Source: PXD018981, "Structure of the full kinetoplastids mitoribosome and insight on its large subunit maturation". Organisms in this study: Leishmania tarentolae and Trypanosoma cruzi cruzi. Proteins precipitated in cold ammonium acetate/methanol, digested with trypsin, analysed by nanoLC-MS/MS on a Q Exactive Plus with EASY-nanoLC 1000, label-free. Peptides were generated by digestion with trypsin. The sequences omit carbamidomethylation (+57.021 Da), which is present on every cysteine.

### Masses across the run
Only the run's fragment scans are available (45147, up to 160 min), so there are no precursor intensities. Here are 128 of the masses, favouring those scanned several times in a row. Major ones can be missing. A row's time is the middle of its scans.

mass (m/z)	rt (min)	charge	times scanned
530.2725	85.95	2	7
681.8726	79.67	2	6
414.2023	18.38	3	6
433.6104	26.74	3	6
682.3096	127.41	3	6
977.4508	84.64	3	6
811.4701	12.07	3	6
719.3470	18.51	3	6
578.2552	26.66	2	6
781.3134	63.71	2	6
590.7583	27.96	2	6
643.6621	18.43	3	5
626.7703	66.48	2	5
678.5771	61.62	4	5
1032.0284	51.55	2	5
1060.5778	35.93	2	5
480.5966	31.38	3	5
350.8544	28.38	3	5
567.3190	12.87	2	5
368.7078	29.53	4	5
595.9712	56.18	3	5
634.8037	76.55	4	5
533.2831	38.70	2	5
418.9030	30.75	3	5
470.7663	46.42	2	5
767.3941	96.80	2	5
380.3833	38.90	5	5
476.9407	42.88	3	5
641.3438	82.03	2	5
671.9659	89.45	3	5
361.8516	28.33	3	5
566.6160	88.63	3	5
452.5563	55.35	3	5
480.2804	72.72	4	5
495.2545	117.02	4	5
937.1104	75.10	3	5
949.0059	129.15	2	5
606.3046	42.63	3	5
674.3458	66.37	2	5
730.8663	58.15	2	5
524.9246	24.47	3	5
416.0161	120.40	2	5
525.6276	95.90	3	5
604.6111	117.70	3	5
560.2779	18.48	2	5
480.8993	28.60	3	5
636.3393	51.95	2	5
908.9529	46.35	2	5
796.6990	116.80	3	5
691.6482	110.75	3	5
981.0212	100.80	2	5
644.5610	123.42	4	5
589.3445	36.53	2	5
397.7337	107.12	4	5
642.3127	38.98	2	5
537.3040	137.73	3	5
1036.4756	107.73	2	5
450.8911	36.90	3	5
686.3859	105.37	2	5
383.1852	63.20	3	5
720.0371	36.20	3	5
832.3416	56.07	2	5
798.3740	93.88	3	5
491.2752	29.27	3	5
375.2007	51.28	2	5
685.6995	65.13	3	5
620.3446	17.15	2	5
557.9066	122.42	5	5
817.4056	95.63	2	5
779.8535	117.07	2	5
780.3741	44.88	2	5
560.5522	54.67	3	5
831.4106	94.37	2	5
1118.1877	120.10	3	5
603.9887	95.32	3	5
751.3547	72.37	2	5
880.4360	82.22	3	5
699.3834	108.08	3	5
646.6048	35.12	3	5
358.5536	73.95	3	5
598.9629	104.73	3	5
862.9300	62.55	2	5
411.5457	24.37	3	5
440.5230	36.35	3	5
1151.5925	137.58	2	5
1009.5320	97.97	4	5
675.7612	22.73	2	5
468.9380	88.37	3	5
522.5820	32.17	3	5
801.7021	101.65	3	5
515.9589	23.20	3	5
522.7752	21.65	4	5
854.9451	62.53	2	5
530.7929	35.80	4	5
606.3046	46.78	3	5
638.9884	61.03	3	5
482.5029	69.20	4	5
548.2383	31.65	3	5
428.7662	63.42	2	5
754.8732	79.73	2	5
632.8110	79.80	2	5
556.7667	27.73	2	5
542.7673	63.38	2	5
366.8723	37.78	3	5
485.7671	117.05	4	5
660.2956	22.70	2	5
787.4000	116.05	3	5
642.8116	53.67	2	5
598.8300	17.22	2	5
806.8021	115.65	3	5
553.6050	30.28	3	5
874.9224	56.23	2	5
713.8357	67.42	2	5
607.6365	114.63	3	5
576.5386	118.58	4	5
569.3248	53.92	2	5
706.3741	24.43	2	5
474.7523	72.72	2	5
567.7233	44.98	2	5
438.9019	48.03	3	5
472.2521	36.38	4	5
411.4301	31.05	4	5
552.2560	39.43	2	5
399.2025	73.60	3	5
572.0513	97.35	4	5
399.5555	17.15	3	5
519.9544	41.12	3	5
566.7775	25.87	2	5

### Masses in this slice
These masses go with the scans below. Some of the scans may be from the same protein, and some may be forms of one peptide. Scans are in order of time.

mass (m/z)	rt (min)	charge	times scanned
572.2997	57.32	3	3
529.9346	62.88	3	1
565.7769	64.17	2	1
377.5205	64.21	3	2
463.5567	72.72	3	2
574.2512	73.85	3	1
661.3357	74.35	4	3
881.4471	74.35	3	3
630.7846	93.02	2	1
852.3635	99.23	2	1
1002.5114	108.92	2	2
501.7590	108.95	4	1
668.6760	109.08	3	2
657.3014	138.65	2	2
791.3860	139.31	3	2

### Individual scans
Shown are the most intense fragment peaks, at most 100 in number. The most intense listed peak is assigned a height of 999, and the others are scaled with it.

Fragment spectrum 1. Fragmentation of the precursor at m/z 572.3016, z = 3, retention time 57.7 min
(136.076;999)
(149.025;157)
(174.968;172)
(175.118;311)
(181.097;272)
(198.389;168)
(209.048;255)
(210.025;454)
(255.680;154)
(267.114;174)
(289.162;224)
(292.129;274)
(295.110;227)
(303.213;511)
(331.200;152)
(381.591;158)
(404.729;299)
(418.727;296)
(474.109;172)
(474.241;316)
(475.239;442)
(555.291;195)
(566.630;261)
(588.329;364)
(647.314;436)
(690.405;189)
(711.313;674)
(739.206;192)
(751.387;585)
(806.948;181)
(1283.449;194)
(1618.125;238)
Best match: VSNRKNHQYLWGGR, 0.90
Protein: Large ribosomal subunit protein uL4m (Tc00.1047053504149.130, Q4DUP9, Trypanosoma cruzi)
Peak assignments: 136.076 is Y immonium; 175.118 is y1; 289.162 is y3; 292.129 is int. QY; 418.727 is b7 2+; 474.241 is b8-NH3 2+; 475.239 is y4; 566.630 is p-NH3 3+; 588.329 is y5; 751.387 is y6

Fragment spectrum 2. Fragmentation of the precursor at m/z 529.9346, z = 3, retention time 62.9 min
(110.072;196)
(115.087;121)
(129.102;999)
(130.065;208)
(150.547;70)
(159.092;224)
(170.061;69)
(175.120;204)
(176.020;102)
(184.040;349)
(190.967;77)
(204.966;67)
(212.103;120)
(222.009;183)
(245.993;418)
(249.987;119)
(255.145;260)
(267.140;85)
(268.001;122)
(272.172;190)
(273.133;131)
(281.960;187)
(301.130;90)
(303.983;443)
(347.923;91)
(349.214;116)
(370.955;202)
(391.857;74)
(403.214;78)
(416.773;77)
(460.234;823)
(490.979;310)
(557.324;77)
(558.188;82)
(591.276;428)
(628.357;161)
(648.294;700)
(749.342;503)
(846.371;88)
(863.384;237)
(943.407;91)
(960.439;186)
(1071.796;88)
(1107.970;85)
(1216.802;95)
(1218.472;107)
Best match: AKKNWPNTGMGMPR, 0.98
Protein: Large ribosomal subunit protein uL4m (Tc00.1047053504149.130, Q4DUP9, Trypanosoma cruzi)
Peak assignments: 159.092 is W immonium; 175.120 is y1; 212.103 is int. PN; 255.145 is y2-NH3; 272.172 is y2; 273.133 is int. NW-CO; 301.130 is int. NW; 403.214 is y3; 460.234 is y4; 591.276 is y5; 628.357 is b5; 648.294 is y6; 749.342 is y7; 846.371 is y8-NH3; 863.384 is y8; 943.407 is y9-NH3; 960.439 is y9

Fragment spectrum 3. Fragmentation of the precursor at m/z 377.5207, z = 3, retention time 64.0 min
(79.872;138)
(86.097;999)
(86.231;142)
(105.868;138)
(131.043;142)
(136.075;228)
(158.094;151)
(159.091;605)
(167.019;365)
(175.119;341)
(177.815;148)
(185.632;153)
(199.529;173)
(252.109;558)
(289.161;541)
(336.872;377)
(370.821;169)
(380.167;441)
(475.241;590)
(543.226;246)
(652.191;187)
Against scan 1, the neutral mass is about 584.34 Da lighter. The peaks in common include that scan's y1, y3 and y4.
Best match: NHQYLWGGR, 0.99
Protein: Large ribosomal subunit protein uL4m (Tc00.1047053504149.130, Q4DUP9, Trypanosoma cruzi)
Peak assignments: 86.097 is L/I immonium; 136.075 is Y immonium; 158.094 is y1-NH3; 159.091 is W immonium; 175.119 is y1; 252.109 is b2; 289.161 is y3; 380.167 is b3; 475.241 is y4; 543.226 is b4

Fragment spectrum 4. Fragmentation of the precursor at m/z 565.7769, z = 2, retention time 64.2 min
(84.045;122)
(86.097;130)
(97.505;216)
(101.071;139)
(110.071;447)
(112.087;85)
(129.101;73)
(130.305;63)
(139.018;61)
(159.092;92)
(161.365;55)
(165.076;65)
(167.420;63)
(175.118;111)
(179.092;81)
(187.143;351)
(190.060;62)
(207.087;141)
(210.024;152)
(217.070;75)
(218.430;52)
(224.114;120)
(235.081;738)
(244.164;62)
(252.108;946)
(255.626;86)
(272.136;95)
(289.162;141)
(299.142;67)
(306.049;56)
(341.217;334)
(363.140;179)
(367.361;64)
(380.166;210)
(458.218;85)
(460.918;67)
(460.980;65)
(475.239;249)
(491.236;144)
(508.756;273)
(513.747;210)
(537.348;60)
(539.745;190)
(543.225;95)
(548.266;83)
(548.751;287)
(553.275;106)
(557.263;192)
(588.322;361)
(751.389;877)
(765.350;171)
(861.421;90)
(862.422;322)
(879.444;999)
Same neutral mass as scan 3, at another charge and at about the same time. The peaks in common include scan 3's b2, b3, b4, y1, y3 and y4.
Best match: NHQYLWGGR, 0.99
Protein: Large ribosomal subunit protein uL4m (Tc00.1047053504149.130, Q4DUP9, Trypanosoma cruzi)
Peak assignments: 84.045 is Q-NH3 immonium; 86.097 is L/I immonium; 101.071 is Q immonium; 110.071 is H immonium; 112.087 is R-NH3 immonium; 159.092 is W immonium; 175.118 is y1; 224.114 is a2; 235.081 is b2-NH3; 252.108 is b2; 272.136 is y3-NH3; 289.162 is y3; 363.140 is b3-NH3; 380.166 is b3; 475.239 is y4; 508.756 is y8 2+; 543.225 is b4; 557.263 is p-NH3 2+; 588.322 is y5; 751.389 is y6; 862.422 is y7-NH3; 879.444 is y7

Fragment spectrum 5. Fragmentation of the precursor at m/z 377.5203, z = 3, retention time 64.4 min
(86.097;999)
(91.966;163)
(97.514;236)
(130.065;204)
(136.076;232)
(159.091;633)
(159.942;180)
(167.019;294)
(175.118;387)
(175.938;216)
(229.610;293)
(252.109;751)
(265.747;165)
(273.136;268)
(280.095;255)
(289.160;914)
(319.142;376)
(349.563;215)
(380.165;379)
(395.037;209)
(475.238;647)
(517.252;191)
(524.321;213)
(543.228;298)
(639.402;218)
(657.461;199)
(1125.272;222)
Same neutral mass as scan 4, at another charge and at about the same time. Shared peaks include that scan's b2, b3, b4, y1, y3 and y4.
Best match: NHQYLWGGR, 0.99
Protein: Large ribosomal subunit protein uL4m (Tc00.1047053504149.130, Q4DUP9, Trypanosoma cruzi)
Peak assignments: 86.097 is L/I immonium; 136.076 is Y immonium; 159.091 is W immonium; 175.118 is y1; 229.610 is y4-NH3 2+; 252.109 is b2; 289.160 is y3; 380.165 is b3; 475.238 is y4; 543.228 is b4

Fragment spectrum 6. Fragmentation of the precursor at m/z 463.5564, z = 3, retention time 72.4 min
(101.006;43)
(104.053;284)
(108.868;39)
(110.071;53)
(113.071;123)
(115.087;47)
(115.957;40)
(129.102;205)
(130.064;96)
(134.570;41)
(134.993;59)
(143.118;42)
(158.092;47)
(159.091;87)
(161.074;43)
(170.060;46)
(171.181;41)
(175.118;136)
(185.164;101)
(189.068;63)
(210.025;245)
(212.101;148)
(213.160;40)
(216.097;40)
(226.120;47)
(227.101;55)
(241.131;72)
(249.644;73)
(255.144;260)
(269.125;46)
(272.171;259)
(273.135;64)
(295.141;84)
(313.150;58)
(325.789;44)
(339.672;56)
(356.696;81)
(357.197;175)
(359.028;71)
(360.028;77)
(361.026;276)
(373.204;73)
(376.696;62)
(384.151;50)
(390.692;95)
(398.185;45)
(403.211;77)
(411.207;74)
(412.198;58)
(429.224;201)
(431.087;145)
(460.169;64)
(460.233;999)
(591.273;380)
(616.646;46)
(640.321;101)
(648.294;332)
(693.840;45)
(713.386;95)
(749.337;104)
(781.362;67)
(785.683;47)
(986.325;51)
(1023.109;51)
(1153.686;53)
Compared with scan 2, this peptide measures about 199.13 Da lighter. Shared peaks include that scan's y1, y2, y3, y4, y5, y6 and y7. Moved by the same mass: scan 2's b5 to 429.224 (b3 here).
Best match: KNWPNTGMGMPR, 0.99
Protein: Large ribosomal subunit protein uL4m (Tc00.1047053504149.130, Q4DUP9, Trypanosoma cruzi)
Peak assignments: 104.053 is M immonium; 113.071 is b2-H2O 2+; 158.092 is y1-NH3; 159.091 is W immonium; 161.074 is int. GM-CO; 175.118 is y1; 189.068 is int. GM; 212.101 is int. PN; 216.097 is int. NT; 226.120 is b2-NH3; 255.144 is y2-NH3; 272.171 is y2; 295.141 is int. PNT-H2O; 313.150 is int. PNT; 390.692 is b7-H2O 2+; 403.211 is y3; 412.198 is b3-NH3; 429.224 is b3; 460.233 is y4; 591.273 is y5; 640.321 is b5; 648.294 is y6; 749.337 is y7; 781.362 is b7-NH3

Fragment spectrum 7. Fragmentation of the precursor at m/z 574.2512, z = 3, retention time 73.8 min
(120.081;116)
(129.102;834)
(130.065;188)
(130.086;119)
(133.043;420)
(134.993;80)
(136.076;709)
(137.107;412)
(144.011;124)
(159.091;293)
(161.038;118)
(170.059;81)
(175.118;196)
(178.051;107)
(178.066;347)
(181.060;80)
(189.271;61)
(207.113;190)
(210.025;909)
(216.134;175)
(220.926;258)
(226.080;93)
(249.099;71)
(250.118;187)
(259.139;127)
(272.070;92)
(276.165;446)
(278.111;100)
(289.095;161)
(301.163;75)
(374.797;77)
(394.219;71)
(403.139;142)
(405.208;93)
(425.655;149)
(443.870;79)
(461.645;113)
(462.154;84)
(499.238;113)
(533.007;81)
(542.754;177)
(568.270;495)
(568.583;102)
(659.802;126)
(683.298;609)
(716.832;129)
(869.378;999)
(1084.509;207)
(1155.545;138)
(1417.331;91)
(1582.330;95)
Best match: CQNYASKWDYETR, 0.99
Protein: Large ribosomal subunit protein uL4m (Tc00.1047053504149.130, Q4DUP9, Trypanosoma cruzi)
Peak assignments: 133.043 is a1; 136.076 is Y immonium; 159.091 is W immonium; 175.118 is y1; 216.134 is int. SK; 250.118 is int. NY-CO; 259.139 is y2-NH3; 272.070 is b2-NH3; 276.165 is y2; 278.111 is int. NY; 289.095 is b2; 403.139 is b3; 405.208 is y3; 499.238 is y7 2+; 542.754 is y8 2+; 568.270 is y4; 659.802 is y10 2+; 683.298 is y5; 716.832 is y11 2+; 869.378 is y6; 1084.509 is y8; 1155.545 is y9

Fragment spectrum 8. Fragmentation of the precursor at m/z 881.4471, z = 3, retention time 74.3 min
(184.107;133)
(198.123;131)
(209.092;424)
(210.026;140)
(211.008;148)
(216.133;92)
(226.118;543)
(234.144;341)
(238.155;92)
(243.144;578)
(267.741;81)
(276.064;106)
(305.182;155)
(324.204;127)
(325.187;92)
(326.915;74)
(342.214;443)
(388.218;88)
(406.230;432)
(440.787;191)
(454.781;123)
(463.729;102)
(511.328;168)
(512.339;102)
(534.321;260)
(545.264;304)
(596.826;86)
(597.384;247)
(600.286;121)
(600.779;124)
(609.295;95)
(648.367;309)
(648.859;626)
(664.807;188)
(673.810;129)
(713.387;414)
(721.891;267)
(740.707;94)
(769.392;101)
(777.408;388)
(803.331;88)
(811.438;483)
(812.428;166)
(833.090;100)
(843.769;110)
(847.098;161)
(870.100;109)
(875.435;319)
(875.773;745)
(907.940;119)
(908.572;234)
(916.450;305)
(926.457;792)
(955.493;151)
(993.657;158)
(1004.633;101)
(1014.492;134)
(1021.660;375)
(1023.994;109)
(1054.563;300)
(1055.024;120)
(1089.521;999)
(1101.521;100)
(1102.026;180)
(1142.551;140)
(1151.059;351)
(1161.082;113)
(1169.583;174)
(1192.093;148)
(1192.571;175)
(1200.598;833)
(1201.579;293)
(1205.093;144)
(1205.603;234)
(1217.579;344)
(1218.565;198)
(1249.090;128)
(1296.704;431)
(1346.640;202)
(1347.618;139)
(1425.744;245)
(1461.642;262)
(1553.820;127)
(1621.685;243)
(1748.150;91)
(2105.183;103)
Best match: NKVVRPTLLCDEQYDYNKTASK, 0.99
Protein: Large ribosomal subunit protein uL4m (Tc00.1047053504149.130, Q4DUP9, Trypanosoma cruzi)
Peak assignments: 216.133 is y2-H2O; 226.118 is b2-NH3; 234.144 is y2; 243.144 is b2; 276.064 is int. CD; 305.182 is y3; 324.204 is b3-H2O; 325.187 is b3-NH3; 342.214 is b3; 388.218 is y4-H2O; 406.230 is y4; 454.781 is b8 2+; 463.729 is y8 2+; 511.328 is b9 2+; 534.321 is y5; 545.264 is y9 2+; 597.384 is b5; 600.286 is y10-H2O 2+; 600.779 is y10-NH3 2+; 609.295 is y10 2+; 648.367 is y6; 648.859 is b11 2+; 664.807 is y11-H2O 2+; 673.810 is y11 2+; 713.387 is b12 2+; 777.408 is b13 2+; 811.438 is y7; 875.435 is p-H2O 3+; 875.773 is p-NH3 3+; 907.940 is b15-NH3 2+; 908.572 is b8; 916.450 is b15 2+; 926.457 is y8; 993.657 is a9; 1004.633 is b9-NH3; 1014.492 is y17-H2O 2+; 1021.660 is b9; 1055.024 is b17 2+; 1089.521 is y9; 1101.521 is y18 2+; 1102.026 is y18 2+ isotope; 1142.551 is y19-NH3 2+; 1151.059 is y19 2+; 1161.082 is b19-NH3 2+; 1169.583 is b19 2+; 1192.093 is y20-NH3 2+; 1200.598 is y20 2+; 1205.093 is b20 2+; 1205.603 is b20 2+ isotope; 1217.579 is y10; 1296.704 is b11; 1346.640 is y11; 1425.744 is b12; 1461.642 is y12; 1553.820 is b13; 1621.685 is y13

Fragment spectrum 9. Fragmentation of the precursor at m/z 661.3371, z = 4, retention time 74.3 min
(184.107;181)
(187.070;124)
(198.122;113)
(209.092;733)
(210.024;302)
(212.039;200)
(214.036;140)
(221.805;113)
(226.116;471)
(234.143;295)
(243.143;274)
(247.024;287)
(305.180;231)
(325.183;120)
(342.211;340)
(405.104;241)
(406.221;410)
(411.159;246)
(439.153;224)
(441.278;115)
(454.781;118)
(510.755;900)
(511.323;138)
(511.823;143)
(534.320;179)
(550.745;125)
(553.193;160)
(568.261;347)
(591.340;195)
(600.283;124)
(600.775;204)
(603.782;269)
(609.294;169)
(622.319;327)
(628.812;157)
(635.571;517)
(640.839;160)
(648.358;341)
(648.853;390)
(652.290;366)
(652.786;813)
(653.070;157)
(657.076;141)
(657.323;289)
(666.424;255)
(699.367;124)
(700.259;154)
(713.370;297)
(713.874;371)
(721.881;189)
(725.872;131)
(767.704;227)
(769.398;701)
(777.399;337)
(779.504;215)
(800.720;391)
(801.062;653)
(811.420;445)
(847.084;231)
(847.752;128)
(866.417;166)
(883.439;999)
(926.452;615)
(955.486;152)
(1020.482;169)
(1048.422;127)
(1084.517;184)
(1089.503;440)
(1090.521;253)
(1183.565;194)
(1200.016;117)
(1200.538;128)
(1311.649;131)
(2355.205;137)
Same neutral mass as scan 8, in a different charge state and at about the same time. The peaks in common include scan 8's y2, y3, y5, y6, y7, y8, y9 and y10 2+.
Best match: NKVVRPTLLCDEQYDYNKTASK, 0.99
Protein: Large ribosomal subunit protein uL4m (Tc00.1047053504149.130, Q4DUP9, Trypanosoma cruzi)
Peak assignments: 226.116 is b2-NH3; 234.143 is y2; 243.143 is b2; 305.180 is y3; 325.183 is b3-NH3; 342.211 is b3; 405.104 is int. CDE; 406.221 is y7 2+; 441.278 is b4; 454.781 is b8 2+; 511.323 is b9 2+; 511.823 is b9 2+ isotope; 534.320 is y5; 591.340 is b10 2+; 600.283 is y10-H2O 2+; 600.775 is y10-NH3 2+; 609.294 is y10 2+; 648.358 is y6; 648.853 is b11 2+; 657.076 is p-NH3 4+; 657.323 is p-NH3 4+ isotope; 713.370 is b12 2+; 713.874 is b12 2+ isotope; 767.704 is y19 3+; 777.399 is b13 2+; 800.720 is y20 3+; 811.420 is y7; 926.452 is y8; 1089.503 is y9; 1200.538 is y10-NH3

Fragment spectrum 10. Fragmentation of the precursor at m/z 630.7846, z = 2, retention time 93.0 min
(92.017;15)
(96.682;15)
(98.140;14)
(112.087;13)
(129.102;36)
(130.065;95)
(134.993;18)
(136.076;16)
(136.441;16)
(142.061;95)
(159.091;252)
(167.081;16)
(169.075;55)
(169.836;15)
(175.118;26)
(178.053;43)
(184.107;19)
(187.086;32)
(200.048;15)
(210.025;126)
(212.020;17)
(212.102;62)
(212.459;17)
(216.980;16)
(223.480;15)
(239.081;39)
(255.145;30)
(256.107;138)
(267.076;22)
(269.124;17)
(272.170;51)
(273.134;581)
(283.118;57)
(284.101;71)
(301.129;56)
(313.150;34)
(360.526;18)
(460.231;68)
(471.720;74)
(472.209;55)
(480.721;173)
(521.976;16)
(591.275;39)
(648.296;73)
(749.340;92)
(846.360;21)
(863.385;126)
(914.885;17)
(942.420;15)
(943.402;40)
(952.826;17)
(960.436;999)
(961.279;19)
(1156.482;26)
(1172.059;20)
Against scan 6, this peptide measures about 128.09 Da lighter. The peaks in common include that scan's y1, y2, y4, y5, y6 and y7. Shifted by that mass: scan 6's b3 to 301.129 (b2 here).
Best match: NWPNTGMGMPR, 0.99
Protein: Large ribosomal subunit protein uL4m (Tc00.1047053504149.130, Q4DUP9, Trypanosoma cruzi)
Peak assignments: 112.087 is R-NH3 immonium; 159.091 is W immonium; 175.118 is y1; 184.107 is int. PN-CO; 212.102 is int. PN; 255.145 is y2-NH3; 272.170 is y2; 273.134 is a2; 283.118 is b2-H2O; 284.101 is b2-NH3; 301.129 is b2; 313.150 is int. PNT; 460.231 is y4; 471.720 is y9-H2O 2+; 472.209 is y9-NH3 2+; 480.721 is y9 2+; 591.275 is y5; 648.296 is y6; 749.340 is y7; 846.360 is y8-NH3; 863.385 is y8; 942.420 is y9-H2O; 943.402 is y9-NH3; 960.436 is y9

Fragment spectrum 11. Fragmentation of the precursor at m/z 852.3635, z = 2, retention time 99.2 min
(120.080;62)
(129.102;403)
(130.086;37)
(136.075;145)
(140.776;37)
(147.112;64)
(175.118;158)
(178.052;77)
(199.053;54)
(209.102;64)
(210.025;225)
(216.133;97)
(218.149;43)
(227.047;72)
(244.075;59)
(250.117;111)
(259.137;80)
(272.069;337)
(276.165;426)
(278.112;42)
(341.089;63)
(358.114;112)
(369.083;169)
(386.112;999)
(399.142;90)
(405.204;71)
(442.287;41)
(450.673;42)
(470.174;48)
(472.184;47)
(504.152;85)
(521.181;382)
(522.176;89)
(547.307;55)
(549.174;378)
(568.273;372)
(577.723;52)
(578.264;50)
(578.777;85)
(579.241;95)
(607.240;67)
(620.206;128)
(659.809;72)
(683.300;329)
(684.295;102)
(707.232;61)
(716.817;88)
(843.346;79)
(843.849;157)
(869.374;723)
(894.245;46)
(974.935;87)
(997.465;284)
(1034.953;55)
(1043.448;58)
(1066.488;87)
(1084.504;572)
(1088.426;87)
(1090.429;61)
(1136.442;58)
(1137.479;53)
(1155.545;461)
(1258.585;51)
Relative to scan 7, the neutral mass is about 17.02 Da lighter. Shared peaks include that scan's y3, y4, y5, y6, y8, y9, y10 2+ and y11 2+. Shifted by that mass: that scan's b2 to 272.069, b3 to 386.112.
Best match: CQ[Ammonia-loss]NYASKWDYETR, 0.65 or CQN[Ammonia-loss]YASKWDYETR, 0.10
The fragments leave the site open.
Protein: Large ribosomal subunit protein uL4m (Tc00.1047053504149.130, Q4DUP9, Trypanosoma cruzi), if the peptide is right
Peak assignments, taking the likeliest candidate: 136.075 is Y immonium; 175.118 is y1; 216.133 is int. SK; 244.075 is a2; 250.117 is int. NY-CO; 259.137 is y2-NH3; 272.069 is b2; 276.165 is y2; 278.112 is int. NY; 358.114 is a3; 369.083 is b3-NH3; 386.112 is b3; 405.204 is y3; 521.181 is a4; 549.174 is b4; 568.273 is y4; 578.264 is y9 2+; 620.206 is b5; 659.809 is y10 2+; 683.300 is y5; 707.232 is b6; 716.817 is y11 2+; 843.346 is p-H2O 2+; 843.849 is p-NH3 2+; 869.374 is y6; 997.465 is y7; 1066.488 is y8-H2O; 1084.504 is y8; 1136.442 is b9; 1155.545 is y9

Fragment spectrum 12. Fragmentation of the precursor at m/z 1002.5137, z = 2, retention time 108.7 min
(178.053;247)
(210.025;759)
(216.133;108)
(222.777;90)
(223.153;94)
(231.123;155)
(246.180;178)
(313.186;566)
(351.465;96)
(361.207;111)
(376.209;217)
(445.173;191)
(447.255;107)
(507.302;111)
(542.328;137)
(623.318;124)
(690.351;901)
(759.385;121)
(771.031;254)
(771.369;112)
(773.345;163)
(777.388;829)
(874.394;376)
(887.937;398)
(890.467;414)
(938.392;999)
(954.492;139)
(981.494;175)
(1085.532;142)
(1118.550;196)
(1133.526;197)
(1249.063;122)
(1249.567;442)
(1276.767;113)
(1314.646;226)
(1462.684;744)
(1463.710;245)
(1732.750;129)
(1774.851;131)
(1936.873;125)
Best match: TKPSKPWNMLMPTMDVK, 0.90
Protein: Large ribosomal subunit protein uL4m (Tc00.1047053504149.130, Q4DUP9, Trypanosoma cruzi)
Peak assignments: 246.180 is y2; 313.186 is int. KPS; 361.207 is y3; 445.173 is int. PTMD; 542.328 is b5; 690.351 is y6; 773.345 is int. PWNMLM; 887.937 is y15 2+; 1462.684 is y12; 1774.851 is y15

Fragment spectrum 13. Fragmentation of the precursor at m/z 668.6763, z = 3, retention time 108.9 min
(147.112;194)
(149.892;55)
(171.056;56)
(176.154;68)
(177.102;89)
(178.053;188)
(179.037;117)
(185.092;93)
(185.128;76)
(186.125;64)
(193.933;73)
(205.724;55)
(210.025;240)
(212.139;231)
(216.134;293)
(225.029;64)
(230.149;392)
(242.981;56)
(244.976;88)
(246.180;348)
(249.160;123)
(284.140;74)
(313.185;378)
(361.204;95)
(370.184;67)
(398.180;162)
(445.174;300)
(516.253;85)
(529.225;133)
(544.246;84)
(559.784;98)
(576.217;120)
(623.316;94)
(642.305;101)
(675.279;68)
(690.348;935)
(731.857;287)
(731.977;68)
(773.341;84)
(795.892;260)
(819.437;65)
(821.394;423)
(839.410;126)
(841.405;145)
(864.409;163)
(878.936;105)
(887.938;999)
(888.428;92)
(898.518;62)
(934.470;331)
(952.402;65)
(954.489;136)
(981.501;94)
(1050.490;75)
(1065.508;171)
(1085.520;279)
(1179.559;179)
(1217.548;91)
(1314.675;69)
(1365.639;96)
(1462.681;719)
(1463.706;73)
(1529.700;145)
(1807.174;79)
The same neutral mass as scan 12, in a different charge state and at about the same time. Shared peaks include that scan's y2, y3, y6, y12 and y15 2+.
Best match: TKPSKPWNMLMPTMDVK, 0.99
Protein: Large ribosomal subunit protein uL4m (Tc00.1047053504149.130, Q4DUP9, Trypanosoma cruzi)
Peak assignments: 147.112 is y1; 185.092 is int. PS; 212.139 is b2-H2O; 216.134 is int. SK; 230.149 is b2; 246.180 is y2; 284.140 is int. PW; 313.185 is int. KPS; 361.204 is y3; 398.180 is int. PWN; 445.174 is int. PTMD; 529.225 is int. PWNM; 544.246 is int. PTMDV; 642.305 is int. PWNML; 690.348 is y6; 731.857 is y12 2+; 773.341 is int. PWNMLM; 795.892 is y13 2+; 821.394 is y7; 839.410 is y14 2+; 878.936 is y15-H2O 2+; 887.938 is y15 2+; 934.470 is y8; 1065.508 is y9; 1179.559 is y10; 1314.675 is b11; 1365.639 is y11; 1462.681 is y12

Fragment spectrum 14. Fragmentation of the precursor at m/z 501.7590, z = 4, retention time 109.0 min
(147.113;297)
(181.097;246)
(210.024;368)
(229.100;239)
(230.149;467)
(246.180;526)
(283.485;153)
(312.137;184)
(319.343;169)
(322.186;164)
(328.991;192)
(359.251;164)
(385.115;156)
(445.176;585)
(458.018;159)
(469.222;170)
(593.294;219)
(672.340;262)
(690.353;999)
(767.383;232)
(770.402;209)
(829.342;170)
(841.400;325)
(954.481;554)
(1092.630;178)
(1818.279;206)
The same neutral mass as scan 13, at another charge and at about the same time. Recurring here: that scan's b2, y1, y2 and y6.
Best match: TKPSKPWNMLMPTMDVK, 0.90
Protein: Large ribosomal subunit protein uL4m (Tc00.1047053504149.130, Q4DUP9, Trypanosoma cruzi)
Peak assignments: 147.113 is y1; 230.149 is b2; 246.180 is y2; 445.176 is int. PTMD; 593.294 is y5; 672.340 is y6-H2O; 690.353 is y6

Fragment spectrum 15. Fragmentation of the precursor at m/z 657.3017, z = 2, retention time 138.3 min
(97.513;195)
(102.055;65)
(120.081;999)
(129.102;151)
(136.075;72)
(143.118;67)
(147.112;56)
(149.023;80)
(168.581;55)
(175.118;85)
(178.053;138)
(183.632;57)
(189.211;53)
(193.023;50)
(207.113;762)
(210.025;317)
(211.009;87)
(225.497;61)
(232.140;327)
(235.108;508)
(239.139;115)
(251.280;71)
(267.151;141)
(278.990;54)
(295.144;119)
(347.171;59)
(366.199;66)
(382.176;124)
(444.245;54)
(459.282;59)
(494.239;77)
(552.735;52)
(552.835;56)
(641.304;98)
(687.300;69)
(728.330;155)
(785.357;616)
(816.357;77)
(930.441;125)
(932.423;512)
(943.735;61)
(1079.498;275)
Best match: SFFFGSFFN[Deamidated]GR, 0.99
Protein: Large ribosomal subunit protein uL4m (Tc00.1047053504149.130, Q4DUP9, Trypanosoma cruzi)
Peak assignments: 120.081 is F immonium; 175.118 is y1; 207.113 is a2; 232.140 is y2; 235.108 is b2; 267.151 is int. FF-CO; 295.144 is int. FF; 347.171 is y3; 382.176 is b3; 494.239 is y4; 641.304 is y5; 728.330 is y6; 785.357 is y7; 932.423 is y8; 1079.498 is y9

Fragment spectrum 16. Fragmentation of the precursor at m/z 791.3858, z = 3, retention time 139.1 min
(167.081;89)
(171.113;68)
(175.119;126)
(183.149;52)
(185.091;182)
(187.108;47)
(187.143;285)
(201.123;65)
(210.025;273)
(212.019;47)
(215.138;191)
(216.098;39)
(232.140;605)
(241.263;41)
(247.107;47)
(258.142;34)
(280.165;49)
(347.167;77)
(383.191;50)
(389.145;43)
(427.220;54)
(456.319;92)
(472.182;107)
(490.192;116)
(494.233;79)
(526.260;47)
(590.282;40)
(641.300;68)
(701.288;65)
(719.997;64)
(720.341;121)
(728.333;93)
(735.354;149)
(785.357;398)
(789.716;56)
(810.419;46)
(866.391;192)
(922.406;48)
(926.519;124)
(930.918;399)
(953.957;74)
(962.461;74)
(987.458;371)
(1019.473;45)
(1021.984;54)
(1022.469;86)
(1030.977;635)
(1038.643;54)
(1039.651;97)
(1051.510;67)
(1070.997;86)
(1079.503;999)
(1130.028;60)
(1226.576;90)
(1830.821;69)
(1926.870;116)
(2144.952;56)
Relative to scan 15, the neutral mass is about 1058.55 Da heavier. Shared peaks include that scan's y1, y2, y3, y4, y5, y6, y7 and y9.
Best match: ITPSIEFDRSFFFGSFFN[Deamidated]GR, 0.99
Protein: Large ribosomal subunit protein uL4m (Tc00.1047053504149.130, Q4DUP9, Trypanosoma cruzi)
Peak assignments: 167.081 is int. PS-H2O; 175.119 is y1; 185.091 is int. PS; 187.143 is a2; 201.123 is int. SI; 215.138 is b2; 232.140 is y2; 347.167 is y3; 427.220 is int. PSIE; 494.233 is y4; 641.300 is y5; 728.333 is y6; 735.354 is y12 2+; 785.357 is y7; 866.391 is y14 2+; 922.406 is y15-NH3 2+; 930.918 is y15 2+; 987.458 is y16 2+; 1021.984 is y17-H2O 2+; 1022.469 is y17-NH3 2+; 1030.977 is y17 2+; 1070.997 is b18 2+; 1079.503 is y9; 1130.028 is y19 2+

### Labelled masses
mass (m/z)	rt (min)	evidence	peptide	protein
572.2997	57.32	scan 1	VSNRKNHQYLWGGR	Large ribosomal subunit protein uL4m (Q4DUP9)
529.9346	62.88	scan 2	AKKNWPNTGMGMPR	Large ribosomal subunit protein uL4m (Q4DUP9)
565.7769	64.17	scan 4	NHQYLWGGR	Large ribosomal subunit protein uL4m (Q4DUP9)
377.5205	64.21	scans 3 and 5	NHQYLWGGR	Large ribosomal subunit protein uL4m (Q4DUP9)
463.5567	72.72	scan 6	KNWPNTGMGMPR	Large ribosomal subunit protein uL4m (Q4DUP9)
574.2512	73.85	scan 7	CQNYASKWDYETR	Large ribosomal subunit protein uL4m (Q4DUP9)
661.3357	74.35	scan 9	NKVVRPTLLCDEQYDYNKTASK	Large ribosomal subunit protein uL4m (Q4DUP9)
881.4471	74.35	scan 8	NKVVRPTLLCDEQYDYNKTASK	Large ribosomal subunit protein uL4m (Q4DUP9)
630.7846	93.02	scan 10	NWPNTGMGMPR	Large ribosomal subunit protein uL4m (Q4DUP9)
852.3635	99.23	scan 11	CQ[Ammonia-loss]NYASKWDYETR (uncertain)	Large ribosomal subunit protein uL4m (Q4DUP9), if the peptide is right
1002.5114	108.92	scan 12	TKPSKPWNMLMPTMDVK	Large ribosomal subunit protein uL4m (Q4DUP9)
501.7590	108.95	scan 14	TKPSKPWNMLMPTMDVK	Large ribosomal subunit protein uL4m (Q4DUP9)
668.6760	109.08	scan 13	TKPSKPWNMLMPTMDVK	Large ribosomal subunit protein uL4m (Q4DUP9)
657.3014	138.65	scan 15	SFFFGSFFN[Deamidated]GR	Large ribosomal subunit protein uL4m (Q4DUP9)
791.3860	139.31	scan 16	ITPSIEFDRSFFFGSFFN[Deamidated]GR	Large ribosomal subunit protein uL4m (Q4DUP9)

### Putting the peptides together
- Scans 1, 2, 3, 4, 5, 6, 7, 8, 9, 10, 12, 13, 14, 15 and 16: 10 peptides of Large ribosomal subunit protein uL4m (Tc00.1047053504149.130, Q4DUP9, Trypanosoma cruzi). These scans cover residues 155-167, 173-217 and 279-320 of its 459 residues. Scan 11 may belong here too.